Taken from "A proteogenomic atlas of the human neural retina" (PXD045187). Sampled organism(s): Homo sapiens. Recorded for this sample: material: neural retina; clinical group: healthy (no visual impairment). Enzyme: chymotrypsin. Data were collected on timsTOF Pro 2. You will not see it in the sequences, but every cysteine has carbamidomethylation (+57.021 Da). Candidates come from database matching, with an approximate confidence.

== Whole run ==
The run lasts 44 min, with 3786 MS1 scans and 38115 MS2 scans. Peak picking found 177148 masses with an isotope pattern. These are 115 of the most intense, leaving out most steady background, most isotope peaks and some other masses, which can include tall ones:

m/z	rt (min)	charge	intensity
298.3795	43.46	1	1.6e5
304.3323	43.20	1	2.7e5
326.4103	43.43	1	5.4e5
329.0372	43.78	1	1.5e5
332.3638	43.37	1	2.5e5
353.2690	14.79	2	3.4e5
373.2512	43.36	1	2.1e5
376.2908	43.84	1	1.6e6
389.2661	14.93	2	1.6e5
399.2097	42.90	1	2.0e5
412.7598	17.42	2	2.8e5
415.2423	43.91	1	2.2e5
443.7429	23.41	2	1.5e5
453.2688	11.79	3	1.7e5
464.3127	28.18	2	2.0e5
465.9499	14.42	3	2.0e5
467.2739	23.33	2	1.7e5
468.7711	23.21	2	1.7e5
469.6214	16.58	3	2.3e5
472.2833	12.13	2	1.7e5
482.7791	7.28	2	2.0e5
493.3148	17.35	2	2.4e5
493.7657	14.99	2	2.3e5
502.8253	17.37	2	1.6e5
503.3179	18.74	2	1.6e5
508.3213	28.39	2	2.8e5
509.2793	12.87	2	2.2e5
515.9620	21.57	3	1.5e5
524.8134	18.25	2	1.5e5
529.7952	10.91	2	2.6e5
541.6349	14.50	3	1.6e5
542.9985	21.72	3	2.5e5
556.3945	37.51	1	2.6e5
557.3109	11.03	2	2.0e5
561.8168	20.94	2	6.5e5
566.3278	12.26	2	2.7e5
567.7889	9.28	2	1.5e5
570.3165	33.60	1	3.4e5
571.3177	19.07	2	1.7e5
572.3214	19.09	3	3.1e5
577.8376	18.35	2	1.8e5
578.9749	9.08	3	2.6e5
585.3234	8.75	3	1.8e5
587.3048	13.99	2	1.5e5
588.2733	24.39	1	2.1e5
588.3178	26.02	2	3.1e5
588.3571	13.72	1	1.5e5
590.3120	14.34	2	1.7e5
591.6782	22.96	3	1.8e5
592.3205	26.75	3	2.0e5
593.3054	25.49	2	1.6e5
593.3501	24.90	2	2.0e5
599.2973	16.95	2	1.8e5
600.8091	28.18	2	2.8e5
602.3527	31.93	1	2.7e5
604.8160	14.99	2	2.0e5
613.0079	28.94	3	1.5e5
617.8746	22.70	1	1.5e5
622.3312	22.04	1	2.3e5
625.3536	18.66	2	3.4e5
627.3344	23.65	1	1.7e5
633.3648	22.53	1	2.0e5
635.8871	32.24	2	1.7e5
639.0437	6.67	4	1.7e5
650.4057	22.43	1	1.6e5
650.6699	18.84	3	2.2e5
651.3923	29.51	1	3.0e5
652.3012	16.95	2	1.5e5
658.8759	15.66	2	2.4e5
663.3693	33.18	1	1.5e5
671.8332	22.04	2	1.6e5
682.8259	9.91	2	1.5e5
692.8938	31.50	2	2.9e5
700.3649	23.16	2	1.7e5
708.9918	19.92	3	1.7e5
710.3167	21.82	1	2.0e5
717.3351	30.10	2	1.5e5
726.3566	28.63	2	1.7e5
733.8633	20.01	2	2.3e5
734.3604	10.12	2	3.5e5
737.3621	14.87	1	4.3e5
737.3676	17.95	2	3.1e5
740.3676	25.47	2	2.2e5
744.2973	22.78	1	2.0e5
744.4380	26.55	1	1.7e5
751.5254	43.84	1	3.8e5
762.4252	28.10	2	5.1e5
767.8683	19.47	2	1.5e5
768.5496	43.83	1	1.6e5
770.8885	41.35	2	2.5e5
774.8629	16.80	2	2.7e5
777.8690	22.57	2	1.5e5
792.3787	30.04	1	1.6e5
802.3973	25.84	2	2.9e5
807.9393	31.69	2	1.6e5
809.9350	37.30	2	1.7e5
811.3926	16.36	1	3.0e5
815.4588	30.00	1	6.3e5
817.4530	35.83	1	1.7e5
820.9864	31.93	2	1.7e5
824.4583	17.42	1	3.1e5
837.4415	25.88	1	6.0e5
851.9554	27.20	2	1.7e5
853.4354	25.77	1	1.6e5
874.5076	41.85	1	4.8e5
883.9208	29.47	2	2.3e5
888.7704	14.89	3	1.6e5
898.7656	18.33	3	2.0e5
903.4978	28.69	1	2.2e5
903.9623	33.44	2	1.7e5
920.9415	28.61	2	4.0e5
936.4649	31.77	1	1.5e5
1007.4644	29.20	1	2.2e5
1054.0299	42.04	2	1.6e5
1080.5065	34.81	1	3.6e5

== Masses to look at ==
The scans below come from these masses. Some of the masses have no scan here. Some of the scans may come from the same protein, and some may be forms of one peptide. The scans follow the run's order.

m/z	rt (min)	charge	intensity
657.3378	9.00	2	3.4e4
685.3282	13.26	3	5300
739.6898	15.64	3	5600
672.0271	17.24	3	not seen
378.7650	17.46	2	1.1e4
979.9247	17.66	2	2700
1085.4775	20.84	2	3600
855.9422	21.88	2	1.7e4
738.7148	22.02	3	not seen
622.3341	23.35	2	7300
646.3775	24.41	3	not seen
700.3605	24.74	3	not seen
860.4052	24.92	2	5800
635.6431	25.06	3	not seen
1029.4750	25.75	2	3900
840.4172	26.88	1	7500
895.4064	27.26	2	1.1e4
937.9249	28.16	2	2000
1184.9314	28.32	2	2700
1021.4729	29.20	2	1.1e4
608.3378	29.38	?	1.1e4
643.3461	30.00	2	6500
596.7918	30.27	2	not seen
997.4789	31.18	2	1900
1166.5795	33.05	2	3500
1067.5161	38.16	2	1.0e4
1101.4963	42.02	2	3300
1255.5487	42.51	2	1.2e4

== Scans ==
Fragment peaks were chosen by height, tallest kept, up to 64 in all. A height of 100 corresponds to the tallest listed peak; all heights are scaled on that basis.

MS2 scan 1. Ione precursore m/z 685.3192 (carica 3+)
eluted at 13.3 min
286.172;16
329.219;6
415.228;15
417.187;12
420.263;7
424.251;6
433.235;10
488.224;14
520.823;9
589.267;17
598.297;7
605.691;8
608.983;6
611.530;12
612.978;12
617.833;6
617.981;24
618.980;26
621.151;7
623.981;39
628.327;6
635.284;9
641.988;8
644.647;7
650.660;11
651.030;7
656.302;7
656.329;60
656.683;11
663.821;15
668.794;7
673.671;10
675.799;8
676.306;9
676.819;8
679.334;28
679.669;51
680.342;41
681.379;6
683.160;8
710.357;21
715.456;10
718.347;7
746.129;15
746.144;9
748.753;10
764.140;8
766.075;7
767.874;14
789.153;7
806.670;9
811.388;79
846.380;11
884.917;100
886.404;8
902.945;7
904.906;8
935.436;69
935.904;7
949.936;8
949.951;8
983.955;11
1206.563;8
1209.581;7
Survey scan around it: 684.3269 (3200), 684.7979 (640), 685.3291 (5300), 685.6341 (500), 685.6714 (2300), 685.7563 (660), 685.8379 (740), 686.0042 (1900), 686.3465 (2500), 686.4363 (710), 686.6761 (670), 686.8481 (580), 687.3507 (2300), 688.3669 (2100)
Fragment assignments:
- y16++, 884.917
- y15++, 811.388
- y17++, 935.436
- prec-NH3+++, 679.669
- prec-H2O+++, 679.334
- y13++, 710.357
- y14++, 767.874
- y18++, 983.955
- y7, 846.380
- b6, 635.284
- b18++, 949.951
Leading candidate: SPTFSDSTSAVKEKTATCH (confidence 0.90)
Protein: Microtubule-associated protein 1B (MAP1B, P46821)

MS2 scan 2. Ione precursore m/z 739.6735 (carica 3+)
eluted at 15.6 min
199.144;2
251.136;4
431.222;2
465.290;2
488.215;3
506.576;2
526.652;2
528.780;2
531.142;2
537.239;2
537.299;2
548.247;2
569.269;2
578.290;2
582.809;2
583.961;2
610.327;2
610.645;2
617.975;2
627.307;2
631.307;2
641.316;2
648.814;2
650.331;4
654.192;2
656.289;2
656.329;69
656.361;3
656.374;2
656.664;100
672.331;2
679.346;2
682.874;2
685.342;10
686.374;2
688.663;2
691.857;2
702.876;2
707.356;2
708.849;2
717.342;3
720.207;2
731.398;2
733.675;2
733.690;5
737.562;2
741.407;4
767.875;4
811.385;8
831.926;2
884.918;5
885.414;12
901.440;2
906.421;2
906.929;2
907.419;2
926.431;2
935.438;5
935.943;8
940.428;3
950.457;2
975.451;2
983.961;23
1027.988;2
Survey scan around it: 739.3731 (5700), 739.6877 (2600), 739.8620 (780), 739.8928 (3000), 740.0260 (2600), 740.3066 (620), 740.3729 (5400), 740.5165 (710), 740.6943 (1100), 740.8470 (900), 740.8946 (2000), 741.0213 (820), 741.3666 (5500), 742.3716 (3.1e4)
Against scan 1, the neutral mass is about 163.06 Da heavier. Recurring here: that scan's y14++, y15++, y16++, y17++ and y18++.
Fragment assignments:
- y18++, 983.961
- y15++, 811.385
- y17++ iso1, 935.943
- y17++, 935.438
- y16++, 884.918
- y14++, 767.875
- y6, 717.342
- y17-H2O++, 926.431
- y18-NH3++, 975.451
- prec-H2O+++, 733.675
Leading candidate: YSPTFSDSTSAVKEKTATCH (confidence 0.90)
Protein: Microtubule-associated protein 1B (MAP1B, P46821)

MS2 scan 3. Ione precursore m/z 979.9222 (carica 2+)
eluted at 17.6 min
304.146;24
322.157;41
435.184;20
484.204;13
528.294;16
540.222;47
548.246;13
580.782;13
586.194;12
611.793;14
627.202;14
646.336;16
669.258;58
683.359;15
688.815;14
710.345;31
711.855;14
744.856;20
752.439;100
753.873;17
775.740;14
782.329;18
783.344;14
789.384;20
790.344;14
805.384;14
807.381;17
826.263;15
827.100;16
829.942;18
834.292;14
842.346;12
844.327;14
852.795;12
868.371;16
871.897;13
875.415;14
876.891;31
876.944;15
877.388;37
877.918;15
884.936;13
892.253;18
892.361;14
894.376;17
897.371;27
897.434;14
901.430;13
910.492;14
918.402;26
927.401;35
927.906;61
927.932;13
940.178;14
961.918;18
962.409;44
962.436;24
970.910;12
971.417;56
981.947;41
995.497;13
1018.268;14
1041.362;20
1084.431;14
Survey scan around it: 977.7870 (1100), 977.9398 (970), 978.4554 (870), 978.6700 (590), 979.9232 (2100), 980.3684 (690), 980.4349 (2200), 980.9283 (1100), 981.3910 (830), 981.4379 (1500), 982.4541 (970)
Fragment assignments:
- b17++ iso1, 927.906
- y6, 669.258
- prec-NH3++, 971.417
- y5, 540.222
- b16++ iso1, 877.388
- b17++, 927.401
- b13++, 710.345
- b16++, 876.891
- b17-H2O++, 918.402
- b9, 962.436
- b14-H2O++, 744.856
- y7, 782.329
- b14++, 753.873
- b16-NH3++, 868.371
- b6-H2O, 683.359
- b8, 875.415
- y10, 1084.431
- y7 iso1, 783.344
- y16++, 871.897
- b11-NH3++, 580.782
- prec-H2O++, 970.910
Leading candidate: ESIQKDSSSTNLESMDTS (confidence 0.99)
Protein: Cullin-associated NEDD8-dissociated protein 1 (CAND1, Q86VP6)

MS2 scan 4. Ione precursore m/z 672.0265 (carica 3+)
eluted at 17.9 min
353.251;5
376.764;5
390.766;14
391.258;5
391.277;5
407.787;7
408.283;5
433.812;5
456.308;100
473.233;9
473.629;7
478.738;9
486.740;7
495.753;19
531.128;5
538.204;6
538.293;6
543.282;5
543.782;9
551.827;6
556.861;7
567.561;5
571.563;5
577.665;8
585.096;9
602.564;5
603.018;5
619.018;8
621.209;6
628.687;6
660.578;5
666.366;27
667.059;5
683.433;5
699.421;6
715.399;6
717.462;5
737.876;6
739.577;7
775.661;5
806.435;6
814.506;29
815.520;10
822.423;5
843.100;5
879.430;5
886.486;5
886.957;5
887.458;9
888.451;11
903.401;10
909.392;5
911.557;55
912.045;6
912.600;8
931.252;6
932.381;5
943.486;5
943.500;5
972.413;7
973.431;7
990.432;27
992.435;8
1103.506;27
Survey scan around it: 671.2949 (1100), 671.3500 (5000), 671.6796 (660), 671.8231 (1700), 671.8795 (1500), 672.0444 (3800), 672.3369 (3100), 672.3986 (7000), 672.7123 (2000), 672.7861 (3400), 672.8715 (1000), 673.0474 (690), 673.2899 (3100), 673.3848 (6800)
Fragment assignments:
- y8, 911.557
- y7, 814.506
- b10, 1103.506
- prec-NH3+++, 666.366
- b9, 990.432
- b8, 903.401
- y7 iso1, 815.520
- y16++ iso1, 887.458
- b9-NH3, 973.431
- b9-H2O, 972.413
- y6-H2O, 699.421
- y6, 717.462
- y17++, 943.486
- y15++, 822.423
- y16++, 886.957
Leading candidate: KLESQDSDSIPPSKKEIL (confidence 0.90)
Protein: Phosducin (PDC, P20941)

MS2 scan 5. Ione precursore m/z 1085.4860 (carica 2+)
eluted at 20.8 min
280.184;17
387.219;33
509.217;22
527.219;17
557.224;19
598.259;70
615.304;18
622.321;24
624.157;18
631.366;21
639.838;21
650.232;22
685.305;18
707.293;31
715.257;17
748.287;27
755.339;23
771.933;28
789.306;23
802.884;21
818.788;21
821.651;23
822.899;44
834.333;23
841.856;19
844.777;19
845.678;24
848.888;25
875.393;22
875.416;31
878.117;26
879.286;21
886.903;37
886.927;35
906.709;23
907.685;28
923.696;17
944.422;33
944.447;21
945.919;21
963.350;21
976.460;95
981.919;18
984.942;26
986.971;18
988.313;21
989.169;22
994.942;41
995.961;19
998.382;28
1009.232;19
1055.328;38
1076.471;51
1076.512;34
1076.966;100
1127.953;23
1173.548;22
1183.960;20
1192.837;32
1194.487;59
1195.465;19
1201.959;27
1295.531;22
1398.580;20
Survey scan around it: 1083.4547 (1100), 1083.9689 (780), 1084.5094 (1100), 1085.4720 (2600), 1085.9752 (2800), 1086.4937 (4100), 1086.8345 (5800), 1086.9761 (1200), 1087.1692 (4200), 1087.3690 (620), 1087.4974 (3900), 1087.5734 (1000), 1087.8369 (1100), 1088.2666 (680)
Fragment assignments:
- prec-NH3++, 1076.966
- b10, 976.460
- y5, 598.259
- y11, 1194.487
- prec-H2O++, 1076.471
- b20++, 994.942
- b18++, 886.903
- b19++, 944.422
- b9, 875.416
- y9, 998.382
- y16++, 848.888
- y12, 1295.531
- y4, 527.219
Leading candidate: EGTVSDKSATPVDEGVAEDTY (confidence 0.75)
Protein: Microtubule-associated protein 1B (MAP1B, P46821), if the peptide is right

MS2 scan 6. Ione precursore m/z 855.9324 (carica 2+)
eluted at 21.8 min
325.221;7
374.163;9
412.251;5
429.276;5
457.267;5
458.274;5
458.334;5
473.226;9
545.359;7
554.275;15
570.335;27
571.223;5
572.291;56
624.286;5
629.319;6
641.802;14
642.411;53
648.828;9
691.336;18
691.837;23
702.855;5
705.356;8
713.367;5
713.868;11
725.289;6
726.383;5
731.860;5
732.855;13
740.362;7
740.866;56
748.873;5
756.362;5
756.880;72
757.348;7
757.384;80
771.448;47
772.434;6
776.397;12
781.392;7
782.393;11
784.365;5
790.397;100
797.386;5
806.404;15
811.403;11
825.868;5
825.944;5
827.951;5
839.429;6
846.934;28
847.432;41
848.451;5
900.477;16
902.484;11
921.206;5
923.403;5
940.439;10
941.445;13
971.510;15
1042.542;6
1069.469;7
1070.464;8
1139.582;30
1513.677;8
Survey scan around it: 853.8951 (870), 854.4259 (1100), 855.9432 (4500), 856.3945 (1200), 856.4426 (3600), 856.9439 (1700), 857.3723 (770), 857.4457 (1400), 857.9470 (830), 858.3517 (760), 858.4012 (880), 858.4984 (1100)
Fragment assignments:
- b16++, 790.397
- y15++ iso1, 757.384
- y15++, 756.880
- b6, 572.291
- b15++, 740.866
- y6, 642.411
- y7, 771.448
- prec-NH3++, 847.432
- y11, 1139.582
- prec-H2O++, 846.934
- y8, 900.477
- b6-H2O, 554.275
- y9, 971.510
- y16++, 806.404
- b9, 811.403
- b10, 940.439
- b11 iso1, 1070.464
- b14++, 705.356
- y5, 545.359
- b8, 740.362
- b11, 1069.469
- b16-H2O++, 781.392
- y10, 1042.542
- b10-NH3, 923.403
- b15-H2O++, 731.860
- y14++, 713.367
- y16-H2O++, 797.386
Leading candidate: VVSGNDPAAEEPSRAVL (confidence 0.99)
Protein: Microtubule-associated protein 1B (MAP1B, P46821)

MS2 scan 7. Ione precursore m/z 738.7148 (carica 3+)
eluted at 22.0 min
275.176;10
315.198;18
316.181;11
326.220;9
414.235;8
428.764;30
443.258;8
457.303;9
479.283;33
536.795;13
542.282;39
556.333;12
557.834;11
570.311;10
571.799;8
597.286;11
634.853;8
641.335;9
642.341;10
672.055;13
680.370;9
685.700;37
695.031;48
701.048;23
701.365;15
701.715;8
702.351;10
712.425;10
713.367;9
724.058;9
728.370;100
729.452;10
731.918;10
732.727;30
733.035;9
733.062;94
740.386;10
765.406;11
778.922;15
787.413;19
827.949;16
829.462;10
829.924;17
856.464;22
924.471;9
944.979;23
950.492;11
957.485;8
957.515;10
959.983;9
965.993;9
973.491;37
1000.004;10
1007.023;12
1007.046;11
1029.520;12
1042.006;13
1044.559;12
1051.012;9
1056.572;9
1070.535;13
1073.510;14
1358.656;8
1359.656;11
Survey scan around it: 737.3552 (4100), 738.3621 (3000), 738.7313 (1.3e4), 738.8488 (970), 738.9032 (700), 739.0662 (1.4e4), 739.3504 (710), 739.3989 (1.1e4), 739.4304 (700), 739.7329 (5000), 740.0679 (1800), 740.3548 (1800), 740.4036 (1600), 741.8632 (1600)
Fragment assignments:
- y7, 728.370
- b18++, 973.491
- prec-H2O+++, 732.727
- b17++, 944.979
- y8, 856.464
- b14++, 787.413
- internal-KSV, 315.198
- y15++, 829.924
- b15-H2O++, 827.949
- b14-NH3++, 778.922
- b19++, 1042.006
- y18++, 1007.023
- b9, 1029.520
- y17++, 950.492
- b12 iso1, 1359.656
- b6, 712.425
- y6, 641.335
- prec-NH3+++, 733.035
- b8-H2O, 924.471
- y9, 957.485
- b12, 1358.656
- b10++, 571.799
Leading candidate: SNLQIRETSLDTKSVSEGHL (confidence 0.99)
Protein: Glial fibrillary acidic protein (GFAP, P14136)

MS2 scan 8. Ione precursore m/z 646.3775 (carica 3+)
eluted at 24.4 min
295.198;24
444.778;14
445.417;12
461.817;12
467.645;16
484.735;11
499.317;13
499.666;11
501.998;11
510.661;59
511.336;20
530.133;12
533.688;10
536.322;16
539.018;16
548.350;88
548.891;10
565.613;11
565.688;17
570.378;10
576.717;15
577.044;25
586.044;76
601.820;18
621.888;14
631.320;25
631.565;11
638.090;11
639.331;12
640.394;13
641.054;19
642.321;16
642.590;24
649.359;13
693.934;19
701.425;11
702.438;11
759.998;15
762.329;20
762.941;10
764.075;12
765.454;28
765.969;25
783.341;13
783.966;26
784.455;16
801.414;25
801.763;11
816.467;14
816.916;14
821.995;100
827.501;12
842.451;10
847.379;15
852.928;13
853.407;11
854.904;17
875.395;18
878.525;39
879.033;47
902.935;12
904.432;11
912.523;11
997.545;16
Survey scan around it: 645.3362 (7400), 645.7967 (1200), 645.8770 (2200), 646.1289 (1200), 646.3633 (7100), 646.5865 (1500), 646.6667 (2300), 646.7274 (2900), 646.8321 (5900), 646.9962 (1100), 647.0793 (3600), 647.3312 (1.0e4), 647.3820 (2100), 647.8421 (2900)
Fragment assignments:
- b15++, 821.995
- b16++ iso1, 879.033
- b16++, 878.525
- b14++, 765.454
- y14++, 783.966
- y14++ iso1, 784.455
- y4, 536.322
- y8, 997.545
- prec-H2O+++, 640.394
- b8, 827.501
- b13++, 701.425
- y16++, 912.523
Leading candidate: LEKVATGKLPINHQIIY (confidence 0.99)
Protein: 26S proteasome non-ATPase regulatory subunit 7 (PSMD7, P51665)

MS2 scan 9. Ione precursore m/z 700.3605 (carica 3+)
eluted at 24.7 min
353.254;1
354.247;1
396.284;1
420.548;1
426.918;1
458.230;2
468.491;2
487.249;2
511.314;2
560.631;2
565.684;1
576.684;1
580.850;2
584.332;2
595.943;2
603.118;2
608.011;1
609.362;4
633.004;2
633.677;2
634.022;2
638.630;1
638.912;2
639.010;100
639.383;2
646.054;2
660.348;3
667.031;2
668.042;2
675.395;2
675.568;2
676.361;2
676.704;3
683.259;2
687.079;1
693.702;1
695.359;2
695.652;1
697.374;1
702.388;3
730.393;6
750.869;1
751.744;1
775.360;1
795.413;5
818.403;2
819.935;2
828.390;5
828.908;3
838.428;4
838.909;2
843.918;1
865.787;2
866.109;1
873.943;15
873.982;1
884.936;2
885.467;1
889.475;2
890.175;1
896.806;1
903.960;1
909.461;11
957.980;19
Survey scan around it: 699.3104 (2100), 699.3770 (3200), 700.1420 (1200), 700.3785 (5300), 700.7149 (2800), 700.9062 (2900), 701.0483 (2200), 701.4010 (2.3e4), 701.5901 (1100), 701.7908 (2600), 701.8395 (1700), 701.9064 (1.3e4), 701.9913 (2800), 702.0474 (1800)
Fragment assignments:
- y18++, 957.980
- y16++, 873.943
- y17++, 909.461
- y13++, 730.393
- y15++, 838.428
Leading candidate: ALPAASEPVIRSSAENMDLK (confidence 0.90)
Protein: Reticulon-4 (RTN4, Q9NQC3)

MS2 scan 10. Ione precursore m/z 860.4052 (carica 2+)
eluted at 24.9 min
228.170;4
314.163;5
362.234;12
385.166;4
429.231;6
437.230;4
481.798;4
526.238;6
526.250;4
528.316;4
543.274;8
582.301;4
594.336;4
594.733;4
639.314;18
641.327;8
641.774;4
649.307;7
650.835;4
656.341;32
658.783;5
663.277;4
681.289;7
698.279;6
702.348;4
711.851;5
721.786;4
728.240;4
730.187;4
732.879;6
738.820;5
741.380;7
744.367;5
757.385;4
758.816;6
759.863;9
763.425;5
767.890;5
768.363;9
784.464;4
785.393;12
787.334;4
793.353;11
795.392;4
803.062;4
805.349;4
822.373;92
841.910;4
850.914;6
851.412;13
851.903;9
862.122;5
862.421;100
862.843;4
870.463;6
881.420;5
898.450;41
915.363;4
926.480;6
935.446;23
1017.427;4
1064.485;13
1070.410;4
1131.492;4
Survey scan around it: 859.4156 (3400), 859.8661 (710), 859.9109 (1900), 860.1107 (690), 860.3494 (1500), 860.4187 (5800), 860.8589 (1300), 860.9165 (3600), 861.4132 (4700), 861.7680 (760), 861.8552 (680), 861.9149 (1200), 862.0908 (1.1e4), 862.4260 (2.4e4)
Fragment assignments:
- y7, 822.373
- b8, 898.450
- b6, 656.341
- y8, 935.446
- b6-NH3, 639.314
- prec-H2O++, 851.412
- y9, 1064.485
- b7, 785.393
- b7-NH3, 768.363
- prec-NH3++, 851.903
- a8, 870.463
- b8-NH3, 881.420
- y12-NH3++, 702.348
- y7-NH3, 805.349
- a7, 757.385
Leading candidate: GEIENIELPM[+15.9949]DTKTN (confidence 0.55)
Protein: Heterogeneous nuclear ribonucleoprotein D-like (HNRNPDL, O14979), if the peptide is right

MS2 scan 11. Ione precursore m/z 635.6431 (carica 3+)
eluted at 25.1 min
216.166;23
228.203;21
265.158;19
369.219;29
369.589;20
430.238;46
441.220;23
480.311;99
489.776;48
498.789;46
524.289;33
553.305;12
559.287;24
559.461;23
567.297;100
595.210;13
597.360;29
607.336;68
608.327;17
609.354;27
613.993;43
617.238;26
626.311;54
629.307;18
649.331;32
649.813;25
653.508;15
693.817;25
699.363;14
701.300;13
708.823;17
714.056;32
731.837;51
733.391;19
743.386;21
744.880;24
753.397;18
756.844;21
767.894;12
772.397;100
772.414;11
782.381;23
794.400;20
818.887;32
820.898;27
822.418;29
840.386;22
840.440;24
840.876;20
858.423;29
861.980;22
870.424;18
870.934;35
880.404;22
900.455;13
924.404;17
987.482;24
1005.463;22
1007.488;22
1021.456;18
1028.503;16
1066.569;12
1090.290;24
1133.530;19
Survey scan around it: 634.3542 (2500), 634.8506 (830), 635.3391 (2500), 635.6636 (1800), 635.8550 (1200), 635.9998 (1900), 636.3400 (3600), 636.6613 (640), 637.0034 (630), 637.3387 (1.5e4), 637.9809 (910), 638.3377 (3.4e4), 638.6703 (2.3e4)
Fragment assignments:
- b9++, 567.297
- y6, 772.397
- b14++ iso1, 870.934
- b7, 858.423
- b13++, 820.898
- b8-H2O, 987.482
- b7-H2O, 840.386
- b8, 1005.463
- b6, 743.386
- b12++, 756.844
- y2, 265.158
- b9, 1133.530
- b14++, 870.424
- y7, 900.455
Leading candidate: LIKNCNDFQYESKVF (confidence 0.99)
Protein: 14-3-3 protein eta (YWHAH, Q04917)

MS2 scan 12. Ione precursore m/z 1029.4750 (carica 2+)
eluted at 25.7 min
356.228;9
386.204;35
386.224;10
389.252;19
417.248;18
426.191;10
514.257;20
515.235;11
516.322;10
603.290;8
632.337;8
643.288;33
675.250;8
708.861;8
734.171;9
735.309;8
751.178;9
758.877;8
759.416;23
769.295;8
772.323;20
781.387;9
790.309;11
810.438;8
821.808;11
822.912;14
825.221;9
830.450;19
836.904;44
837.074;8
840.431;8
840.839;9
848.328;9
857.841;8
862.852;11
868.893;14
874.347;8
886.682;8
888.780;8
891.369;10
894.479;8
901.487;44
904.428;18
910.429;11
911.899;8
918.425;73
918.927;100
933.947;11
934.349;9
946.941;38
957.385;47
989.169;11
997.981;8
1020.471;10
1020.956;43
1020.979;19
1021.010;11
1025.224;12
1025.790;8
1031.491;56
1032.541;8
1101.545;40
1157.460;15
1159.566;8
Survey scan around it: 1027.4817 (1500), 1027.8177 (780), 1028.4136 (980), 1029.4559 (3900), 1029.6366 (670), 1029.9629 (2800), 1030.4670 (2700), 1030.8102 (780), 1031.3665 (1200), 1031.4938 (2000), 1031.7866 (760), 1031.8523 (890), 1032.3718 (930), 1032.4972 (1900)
Fragment assignments:
- b18++ iso1, 918.927
- b18++, 918.425
- y9, 957.385
- b17++, 836.904
- b9, 901.487
- prec-NH3++, 1020.956
- b11, 1101.545
- b19++, 946.941
- internal-DKAA, 386.204
- y5, 643.288
- b7, 759.416
- y6, 772.323
- prec-H2O++ iso1, 1020.979
- b8, 830.450
- y11, 1157.460
- prec-H2O++, 1020.471
Leading candidate: VM[+15.9949]AVVDKAAEAGGAEEQYGF (confidence 0.90)
Protein: Microtubule-associated protein 1B (MAP1B, P46821)

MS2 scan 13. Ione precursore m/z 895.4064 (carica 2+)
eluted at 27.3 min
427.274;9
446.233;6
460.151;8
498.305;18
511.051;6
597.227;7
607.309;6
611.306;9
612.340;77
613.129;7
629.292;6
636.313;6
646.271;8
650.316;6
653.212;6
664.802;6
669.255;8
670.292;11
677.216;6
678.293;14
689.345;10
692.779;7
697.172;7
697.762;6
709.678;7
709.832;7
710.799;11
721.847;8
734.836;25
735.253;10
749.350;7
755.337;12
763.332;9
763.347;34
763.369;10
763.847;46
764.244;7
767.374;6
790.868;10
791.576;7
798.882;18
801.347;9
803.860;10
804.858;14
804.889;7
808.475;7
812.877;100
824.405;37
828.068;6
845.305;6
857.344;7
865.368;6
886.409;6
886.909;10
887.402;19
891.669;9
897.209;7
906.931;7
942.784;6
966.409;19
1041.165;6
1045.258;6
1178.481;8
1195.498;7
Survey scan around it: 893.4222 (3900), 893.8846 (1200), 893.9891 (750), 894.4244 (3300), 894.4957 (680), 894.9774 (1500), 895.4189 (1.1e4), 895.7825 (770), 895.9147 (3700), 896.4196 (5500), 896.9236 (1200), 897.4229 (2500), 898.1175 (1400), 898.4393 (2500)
Fragment assignments:
- b15++, 812.877
- b6, 612.340
- b8, 824.405
- b13++, 734.836
- prec-NH3++ iso1, 887.402
- y8, 966.409
- b12++, 678.293
- y6, 755.337
- prec-NH3++, 886.909
- b15-H2O++, 803.860
- b14++, 763.332
- y10, 1178.481
- b12-H2O++, 669.255
- b11, 1195.498
- prec-H2O++, 886.409
Leading candidate: VGNRANPDPNCCLGVF (confidence 0.99)
Protein: Transformer-2 protein homolog beta (TRA2B, P62995)

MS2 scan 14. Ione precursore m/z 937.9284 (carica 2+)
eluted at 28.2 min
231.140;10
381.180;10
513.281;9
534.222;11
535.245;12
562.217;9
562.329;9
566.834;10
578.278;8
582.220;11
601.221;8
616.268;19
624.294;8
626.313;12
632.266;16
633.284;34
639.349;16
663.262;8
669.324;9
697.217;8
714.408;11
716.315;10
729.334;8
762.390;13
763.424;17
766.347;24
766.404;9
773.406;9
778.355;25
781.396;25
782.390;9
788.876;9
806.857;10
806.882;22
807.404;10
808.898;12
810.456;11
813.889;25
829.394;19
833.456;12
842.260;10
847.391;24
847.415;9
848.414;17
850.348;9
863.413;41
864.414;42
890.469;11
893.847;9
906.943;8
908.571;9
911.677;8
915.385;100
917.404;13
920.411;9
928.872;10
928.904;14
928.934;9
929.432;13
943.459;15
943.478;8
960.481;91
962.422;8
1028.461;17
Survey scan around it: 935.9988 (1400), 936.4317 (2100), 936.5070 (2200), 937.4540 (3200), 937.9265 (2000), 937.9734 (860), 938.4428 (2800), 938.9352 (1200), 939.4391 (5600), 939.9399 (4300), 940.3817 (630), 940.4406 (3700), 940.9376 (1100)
Fragment assignments:
- y8, 915.385
- b9, 960.481
- b16++, 863.413
- b6, 633.284
- b15++, 813.889
- b8, 847.391
- b8-H2O, 829.394
- y9, 1028.461
- b9-NH3, 943.459
- prec-NH3++, 929.432
- y14++, 808.898
- b7-H2O, 716.315
- y5-H2O, 562.217
- prec-H2O++, 928.934
Leading candidate: GSNM[+15.9949]QVTLIPTHDSEVM (confidence 0.75)
Protein: Microtubule-associated protein 1B (MAP1B, P46821), if the peptide is right

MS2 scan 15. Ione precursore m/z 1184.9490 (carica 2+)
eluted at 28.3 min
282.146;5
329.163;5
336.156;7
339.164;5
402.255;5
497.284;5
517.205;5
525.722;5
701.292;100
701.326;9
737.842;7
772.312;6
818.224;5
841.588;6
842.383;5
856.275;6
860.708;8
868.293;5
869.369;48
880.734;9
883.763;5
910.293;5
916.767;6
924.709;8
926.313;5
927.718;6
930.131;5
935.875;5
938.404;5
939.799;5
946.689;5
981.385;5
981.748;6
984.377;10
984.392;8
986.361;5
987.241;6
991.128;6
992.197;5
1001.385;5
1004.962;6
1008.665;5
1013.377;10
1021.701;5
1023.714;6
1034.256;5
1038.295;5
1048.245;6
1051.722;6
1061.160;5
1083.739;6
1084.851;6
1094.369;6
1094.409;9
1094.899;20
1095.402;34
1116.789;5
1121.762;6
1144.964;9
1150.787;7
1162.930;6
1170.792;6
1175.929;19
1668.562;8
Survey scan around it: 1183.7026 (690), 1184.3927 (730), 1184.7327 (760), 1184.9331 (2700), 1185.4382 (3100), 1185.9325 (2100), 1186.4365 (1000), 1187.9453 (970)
Fragment assignments:
- y6, 701.292
- y8, 869.369
- b19++ iso2, 1095.402
- b19++ iso1, 1094.899
- prec-H2O++, 1175.929
- b17++, 984.377
- b19++, 1094.409
- y7, 772.312
- y4, 517.205
Leading candidate: SRFEEEDDDDDFPAPSDGYY (confidence 0.90)
Protein: Synaptic vesicle glycoprotein 2A (SV2A, Q7L0J3)

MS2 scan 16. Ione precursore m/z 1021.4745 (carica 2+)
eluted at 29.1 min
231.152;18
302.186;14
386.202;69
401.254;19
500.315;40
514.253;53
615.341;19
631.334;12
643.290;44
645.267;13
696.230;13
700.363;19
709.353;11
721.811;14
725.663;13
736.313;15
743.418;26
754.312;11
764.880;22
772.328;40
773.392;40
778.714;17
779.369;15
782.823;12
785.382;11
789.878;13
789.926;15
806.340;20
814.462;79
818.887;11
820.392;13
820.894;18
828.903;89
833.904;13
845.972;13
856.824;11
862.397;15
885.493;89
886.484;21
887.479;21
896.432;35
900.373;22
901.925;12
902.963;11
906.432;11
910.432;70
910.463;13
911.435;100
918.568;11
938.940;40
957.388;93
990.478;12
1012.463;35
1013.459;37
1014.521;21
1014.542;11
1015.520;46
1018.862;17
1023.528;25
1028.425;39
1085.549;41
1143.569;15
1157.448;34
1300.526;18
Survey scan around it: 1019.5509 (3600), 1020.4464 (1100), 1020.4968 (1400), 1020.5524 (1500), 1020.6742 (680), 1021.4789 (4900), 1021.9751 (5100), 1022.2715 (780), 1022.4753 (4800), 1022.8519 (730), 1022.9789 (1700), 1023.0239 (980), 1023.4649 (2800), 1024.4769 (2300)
Relative to scan 12, this peptide measures about 16.00 Da lighter. Shared peaks include scan 12's y5, y6, y9 and y11. Moved by the same mass, divided by the ion's charge: that scan's b7 to 743.418, b8 to 814.462, b9 to 885.493, b11 to 1085.549, b17++ to 828.903.
Fragment assignments:
- y9, 957.388
- b9, 885.493
- b17++, 828.903
- b8, 814.462
- b18++, 910.432
- internal-DKAA, 386.202
- y5, 643.290
- b11, 1085.549
- b19++, 938.940
- y6, 772.328
- y10, 1028.425
- prec-H2O++, 1012.463
- y11, 1157.448
- b7, 743.418
- b16++, 764.880
- y8, 900.373
- b9 iso2, 887.479
- b10, 1014.521
- b9 iso1, 886.484
- b6, 615.341
- b15++, 700.363
- b17-NH3++ iso1, 820.894
- y17-NH3++, 862.397
- b17-NH3++, 820.392
- b18-NH3++, 901.925
- y18++, 906.432
- y6-H2O, 754.312
Leading candidate: VMAVVDKAAEAGGAEEQYGF (confidence 0.99)
Protein: Microtubule-associated protein 1B (MAP1B, P46821)

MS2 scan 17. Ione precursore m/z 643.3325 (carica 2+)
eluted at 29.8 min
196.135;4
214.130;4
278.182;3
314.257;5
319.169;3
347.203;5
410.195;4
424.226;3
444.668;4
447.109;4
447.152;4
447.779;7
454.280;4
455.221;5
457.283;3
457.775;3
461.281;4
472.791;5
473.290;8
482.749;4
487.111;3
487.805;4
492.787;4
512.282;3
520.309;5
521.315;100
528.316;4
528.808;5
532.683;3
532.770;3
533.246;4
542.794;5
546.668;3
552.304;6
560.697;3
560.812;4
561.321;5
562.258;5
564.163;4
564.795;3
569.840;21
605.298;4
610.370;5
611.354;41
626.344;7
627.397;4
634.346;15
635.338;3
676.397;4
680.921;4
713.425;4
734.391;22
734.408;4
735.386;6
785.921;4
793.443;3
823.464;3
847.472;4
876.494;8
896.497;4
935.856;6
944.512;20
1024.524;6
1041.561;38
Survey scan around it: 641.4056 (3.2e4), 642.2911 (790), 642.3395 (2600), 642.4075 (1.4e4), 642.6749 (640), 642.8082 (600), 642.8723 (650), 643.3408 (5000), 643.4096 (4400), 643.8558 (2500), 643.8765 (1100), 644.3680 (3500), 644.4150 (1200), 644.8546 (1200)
Fragment assignments:
- y9, 1041.561
- y6, 734.391
- y8, 944.512
- prec-H2O++, 634.346
- y6 iso1, 735.386
- b5, 552.304
- y9-NH3, 1024.524
- y10-NH3++, 561.321
- y7, 847.472
- b10++, 560.812
- internal-PTRV, 454.280
- y5++, 319.169
- y9-H2O++, 512.282
- y7++, 424.226
Leading candidate: M[+15.9949]PPPLPTRVDF (confidence 0.99)
Protein: Glial fibrillary acidic protein (GFAP, P14136)

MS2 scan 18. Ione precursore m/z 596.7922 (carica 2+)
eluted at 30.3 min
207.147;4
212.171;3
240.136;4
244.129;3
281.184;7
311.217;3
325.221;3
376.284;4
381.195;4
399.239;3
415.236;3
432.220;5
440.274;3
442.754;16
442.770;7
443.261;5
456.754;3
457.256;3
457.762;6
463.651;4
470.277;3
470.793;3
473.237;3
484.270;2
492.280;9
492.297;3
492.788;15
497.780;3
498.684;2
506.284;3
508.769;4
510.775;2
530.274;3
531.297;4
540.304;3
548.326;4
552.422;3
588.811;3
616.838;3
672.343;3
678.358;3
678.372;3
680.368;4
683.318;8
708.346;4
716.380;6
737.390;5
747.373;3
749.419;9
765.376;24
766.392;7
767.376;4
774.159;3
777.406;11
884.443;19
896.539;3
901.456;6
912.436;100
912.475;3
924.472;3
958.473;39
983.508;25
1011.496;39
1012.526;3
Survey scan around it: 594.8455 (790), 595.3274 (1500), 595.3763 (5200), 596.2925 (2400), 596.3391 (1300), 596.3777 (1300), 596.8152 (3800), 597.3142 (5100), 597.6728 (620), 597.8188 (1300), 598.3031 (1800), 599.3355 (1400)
Fragment assignments:
- b8, 912.436
- b9, 1011.496
- y8, 958.473
- a9, 983.508
- b7, 765.376
- y7-NH3, 884.443
- b7 iso1, 766.392
- y7, 901.456
- b6, 708.346
Leading candidate: SFGPRYGFVY (confidence 0.99)
Protein: Phosducin (PDC, P20941)

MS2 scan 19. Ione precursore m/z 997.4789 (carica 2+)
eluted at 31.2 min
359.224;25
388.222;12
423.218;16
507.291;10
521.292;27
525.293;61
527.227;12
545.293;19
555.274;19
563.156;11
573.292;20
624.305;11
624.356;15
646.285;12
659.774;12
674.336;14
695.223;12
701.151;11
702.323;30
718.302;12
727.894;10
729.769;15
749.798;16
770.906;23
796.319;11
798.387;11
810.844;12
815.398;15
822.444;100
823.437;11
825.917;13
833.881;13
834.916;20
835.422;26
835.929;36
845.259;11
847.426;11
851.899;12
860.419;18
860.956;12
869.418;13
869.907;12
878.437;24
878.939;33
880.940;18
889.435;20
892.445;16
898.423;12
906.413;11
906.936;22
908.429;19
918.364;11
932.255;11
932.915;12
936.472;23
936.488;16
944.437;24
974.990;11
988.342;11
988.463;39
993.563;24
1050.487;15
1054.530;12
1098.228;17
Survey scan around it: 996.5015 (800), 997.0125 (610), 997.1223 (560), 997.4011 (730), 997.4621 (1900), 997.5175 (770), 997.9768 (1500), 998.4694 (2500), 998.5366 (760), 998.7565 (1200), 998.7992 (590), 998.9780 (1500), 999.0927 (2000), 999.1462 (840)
Fragment assignments:
- y8, 822.444
- prec-H2O++, 988.463
- b15++ iso2, 835.929
- b16++ iso1, 878.939
- b6, 702.323
- b15++ iso1, 835.422
- b8, 944.437
- b16++, 878.437
- y9, 936.472
- b17++, 906.936
- b15++, 834.916
- y16++, 889.435
- b5-H2O, 555.274
- y16-NH3++, 880.940
- y6, 624.356
- b7, 815.398
- y10, 1050.487
- b15-H2O++, 825.917
- b16-H2O++, 869.418
- b17-NH3++, 898.423
- y15-H2O++, 851.899
- y15++, 860.956
- b16-NH3++, 869.907
- y8 iso1, 823.437
Leading candidate: SEGLWEIENNPTVKASGY (confidence 0.99)
Protein: Hepatoma-derived growth factor (HDGF, P51858)

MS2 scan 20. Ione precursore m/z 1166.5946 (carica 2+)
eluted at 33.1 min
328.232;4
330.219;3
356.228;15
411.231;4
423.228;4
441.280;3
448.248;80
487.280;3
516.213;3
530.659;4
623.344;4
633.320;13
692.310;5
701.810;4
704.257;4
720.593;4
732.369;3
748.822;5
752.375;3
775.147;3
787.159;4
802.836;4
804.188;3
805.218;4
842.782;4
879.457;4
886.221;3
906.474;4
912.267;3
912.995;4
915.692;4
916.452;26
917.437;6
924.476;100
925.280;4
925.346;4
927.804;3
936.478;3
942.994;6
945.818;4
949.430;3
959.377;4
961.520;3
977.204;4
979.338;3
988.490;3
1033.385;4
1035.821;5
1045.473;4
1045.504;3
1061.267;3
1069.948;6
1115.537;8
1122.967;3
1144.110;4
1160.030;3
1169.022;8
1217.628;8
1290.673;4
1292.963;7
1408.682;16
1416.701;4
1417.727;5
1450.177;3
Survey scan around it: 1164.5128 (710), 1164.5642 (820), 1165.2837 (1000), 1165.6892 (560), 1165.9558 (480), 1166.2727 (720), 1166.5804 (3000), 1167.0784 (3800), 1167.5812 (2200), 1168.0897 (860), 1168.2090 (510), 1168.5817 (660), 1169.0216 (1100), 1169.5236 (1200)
Fragment assignments:
- b10, 924.476
- y10, 916.452
- y16, 1408.682
- y7, 633.320
- y13, 1115.537
- b13, 1217.628
- b16 iso1, 1417.727
- b16, 1416.701
- b10-H2O, 906.474
- y8, 732.369
Leading candidate: QGAVPPTSSVPPVAGAPSVGQPGAGF (confidence 0.60)
Protein: Clathrin coat assembly protein AP180 (SNAP91, O60641), if the peptide is right

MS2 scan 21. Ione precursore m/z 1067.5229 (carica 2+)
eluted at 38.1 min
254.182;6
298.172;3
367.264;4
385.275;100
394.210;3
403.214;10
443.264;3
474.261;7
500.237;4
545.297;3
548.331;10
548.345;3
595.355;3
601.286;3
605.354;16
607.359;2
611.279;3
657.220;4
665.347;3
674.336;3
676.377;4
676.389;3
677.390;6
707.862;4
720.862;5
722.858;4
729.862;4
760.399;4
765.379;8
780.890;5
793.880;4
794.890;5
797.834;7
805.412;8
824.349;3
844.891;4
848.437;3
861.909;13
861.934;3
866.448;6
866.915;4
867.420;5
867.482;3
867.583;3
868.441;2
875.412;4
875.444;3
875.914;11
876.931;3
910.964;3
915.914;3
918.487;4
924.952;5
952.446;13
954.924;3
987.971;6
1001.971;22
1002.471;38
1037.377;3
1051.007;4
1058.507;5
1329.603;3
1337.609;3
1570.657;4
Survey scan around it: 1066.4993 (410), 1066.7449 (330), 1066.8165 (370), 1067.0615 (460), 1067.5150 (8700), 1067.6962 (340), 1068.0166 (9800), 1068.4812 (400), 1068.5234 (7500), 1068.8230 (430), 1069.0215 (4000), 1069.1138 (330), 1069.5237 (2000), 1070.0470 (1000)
Fragment assignments:
- b19++ iso1, 1002.471
- b19++, 1001.971
- b18++, 952.446
- y8, 805.412
- b14++, 765.379
- y16++, 866.448
- b16-NH3++ iso1, 867.420
- prec-H2O++, 1058.507
- b13-H2O++, 720.862
- b16-NH3++, 866.915
- y7, 676.377
- y9, 918.487
- b5, 500.237
- b16++, 875.412
- b15++, 793.880
- b13++, 729.862
- b12, 1329.603
- b12++, 665.347
- internal-LSP, 298.172
- b6-H2O, 611.279
Leading candidate: DSLSPEAVRCTIEAGYPGVL (confidence 0.99)
Protein: Retinaldehyde-binding protein 1 (RLBP1, P12271)

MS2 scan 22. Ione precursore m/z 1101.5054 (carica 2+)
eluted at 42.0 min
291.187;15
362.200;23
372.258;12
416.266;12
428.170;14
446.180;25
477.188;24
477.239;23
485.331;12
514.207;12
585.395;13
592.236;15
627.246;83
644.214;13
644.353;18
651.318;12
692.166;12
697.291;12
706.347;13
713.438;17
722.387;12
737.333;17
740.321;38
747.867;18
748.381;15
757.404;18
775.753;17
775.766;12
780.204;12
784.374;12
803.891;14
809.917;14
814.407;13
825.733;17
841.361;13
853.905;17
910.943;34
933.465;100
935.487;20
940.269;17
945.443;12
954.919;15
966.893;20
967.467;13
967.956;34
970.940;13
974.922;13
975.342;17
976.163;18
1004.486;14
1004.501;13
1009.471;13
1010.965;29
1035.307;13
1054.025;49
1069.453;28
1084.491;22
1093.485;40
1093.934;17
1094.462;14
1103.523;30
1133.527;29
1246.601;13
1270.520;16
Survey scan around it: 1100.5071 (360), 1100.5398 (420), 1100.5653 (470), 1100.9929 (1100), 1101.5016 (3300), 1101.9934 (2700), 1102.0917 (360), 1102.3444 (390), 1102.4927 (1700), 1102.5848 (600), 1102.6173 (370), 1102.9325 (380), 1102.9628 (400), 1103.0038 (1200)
Fragment assignments:
- b9, 933.465
- y5, 627.246
- y6, 740.321
- b19++, 1010.965
- b11, 1133.527
- y9, 1069.453
- b18++, 967.467
- b12, 1246.601
- y7, 841.361
- b10, 1004.501
Leading candidate: AKTAFDDAIAELDTLNEDSY (confidence 0.90)
Protein: 14-3-3 protein gamma (YWHAG, P61981)

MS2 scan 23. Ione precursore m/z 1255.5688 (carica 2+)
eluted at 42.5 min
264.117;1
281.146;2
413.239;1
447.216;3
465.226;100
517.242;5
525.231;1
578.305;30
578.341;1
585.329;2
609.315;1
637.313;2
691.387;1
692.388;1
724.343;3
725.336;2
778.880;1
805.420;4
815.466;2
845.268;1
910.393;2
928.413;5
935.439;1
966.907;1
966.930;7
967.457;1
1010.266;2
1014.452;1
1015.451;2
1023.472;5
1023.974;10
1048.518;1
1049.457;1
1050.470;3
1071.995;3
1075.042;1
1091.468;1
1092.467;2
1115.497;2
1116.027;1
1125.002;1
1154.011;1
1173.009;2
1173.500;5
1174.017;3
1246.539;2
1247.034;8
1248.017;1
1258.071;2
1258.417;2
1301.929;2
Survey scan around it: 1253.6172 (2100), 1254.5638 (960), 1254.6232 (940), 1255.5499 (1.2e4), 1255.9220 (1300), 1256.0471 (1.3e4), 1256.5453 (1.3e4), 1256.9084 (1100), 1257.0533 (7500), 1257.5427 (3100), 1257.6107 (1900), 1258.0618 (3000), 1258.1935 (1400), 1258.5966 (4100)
Fragment assignments:
- y5, 578.305
- b18++ iso1, 1023.974
- prec-NH3++, 1247.034
- b17++, 966.930
- b18++, 1023.472
- b9, 928.413
- y7, 805.420
- b7, 724.343
- b19++, 1071.995
- prec-H2O++, 1246.539
- b16++, 910.393
- b6, 637.313
- b20++, 1115.497
- b7 iso1, 725.336
- b21++, 1173.009
- b10, 1091.468
- y6, 691.387
- y9, 1049.457
- b18-H2O++, 1014.452
Leading candidate: VHGDDLSGFYQEIDENILPSDF (confidence 0.99)
Protein: Retinaldehyde-binding protein 1 (RLBP1, P12271)

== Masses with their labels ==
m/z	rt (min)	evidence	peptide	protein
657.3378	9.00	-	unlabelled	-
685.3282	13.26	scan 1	SPTFSDSTSAVKEKTATCH	MAP1B
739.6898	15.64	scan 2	YSPTFSDSTSAVKEKTATCH	MAP1B
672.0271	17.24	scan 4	KLESQDSDSIPPSKKEIL	PDC
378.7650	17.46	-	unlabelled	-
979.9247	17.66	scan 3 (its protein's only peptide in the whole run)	ESIQKDSSSTNLESMDTS	CAND1 (rests on one peptide)
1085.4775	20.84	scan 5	EGTVSDKSATPVDEGVAEDTY (uncertain)	MAP1B, if the peptide is right
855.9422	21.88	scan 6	VVSGNDPAAEEPSRAVL	MAP1B
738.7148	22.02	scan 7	SNLQIRETSLDTKSVSEGHL	GFAP
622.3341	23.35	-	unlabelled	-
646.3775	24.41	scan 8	LEKVATGKLPINHQIIY	PSMD7
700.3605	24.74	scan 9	ALPAASEPVIRSSAENMDLK	RTN4
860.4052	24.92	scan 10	GEIENIELPM[+15.9949]DTKTN (uncertain)	HNRNPDL, if the peptide is right
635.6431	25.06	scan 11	LIKNCNDFQYESKVF	YWHAH
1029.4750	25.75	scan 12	VM[+15.9949]AVVDKAAEAGGAEEQYGF	MAP1B
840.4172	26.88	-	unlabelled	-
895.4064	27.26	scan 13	VGNRANPDPNCCLGVF	TRA2B
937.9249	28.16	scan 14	GSNM[+15.9949]QVTLIPTHDSEVM (uncertain)	MAP1B, if the peptide is right
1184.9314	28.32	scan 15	SRFEEEDDDDDFPAPSDGYY	SV2A
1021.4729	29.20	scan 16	VMAVVDKAAEAGGAEEQYGF	MAP1B
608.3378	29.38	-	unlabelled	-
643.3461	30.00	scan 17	M[+15.9949]PPPLPTRVDF	GFAP
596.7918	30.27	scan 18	SFGPRYGFVY	PDC
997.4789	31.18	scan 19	SEGLWEIENNPTVKASGY	HDGF
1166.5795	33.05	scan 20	QGAVPPTSSVPPVAGAPSVGQPGAGF (uncertain)	SNAP91, if the peptide is right
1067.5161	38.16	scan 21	DSLSPEAVRCTIEAGYPGVL	RLBP1
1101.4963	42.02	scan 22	AKTAFDDAIAELDTLNEDSY	YWHAG
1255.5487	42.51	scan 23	VHGDDLSGFYQEIDENILPSDF	RLBP1

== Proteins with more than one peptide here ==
- Scans 1, 2, 6, 12 and 16: 4 peptides of Microtubule-associated protein 1B (MAP1B, P46821). These scans cover residues 1045-1064, 1796-1815 and 2386-2402 of its 2468 residues. Scans 5 and 14 may belong here too.
- Scans 4 and 18: 2 peptides of Phosducin (PDC, P20941). These scans cover residues 33-50 and 106-115 of its 246 residues.
- Scans 7 and 17: 2 peptides of Glial fibrillary acidic protein (GFAP, P14136). These scans cover residues 42-52 and 385-404 of its 432 residues.
- Scans 21 and 23: 2 peptides of Retinaldehyde-binding protein 1 (RLBP1, P12271). These scans cover residues 129-148 and 268-289 of its 317 residues.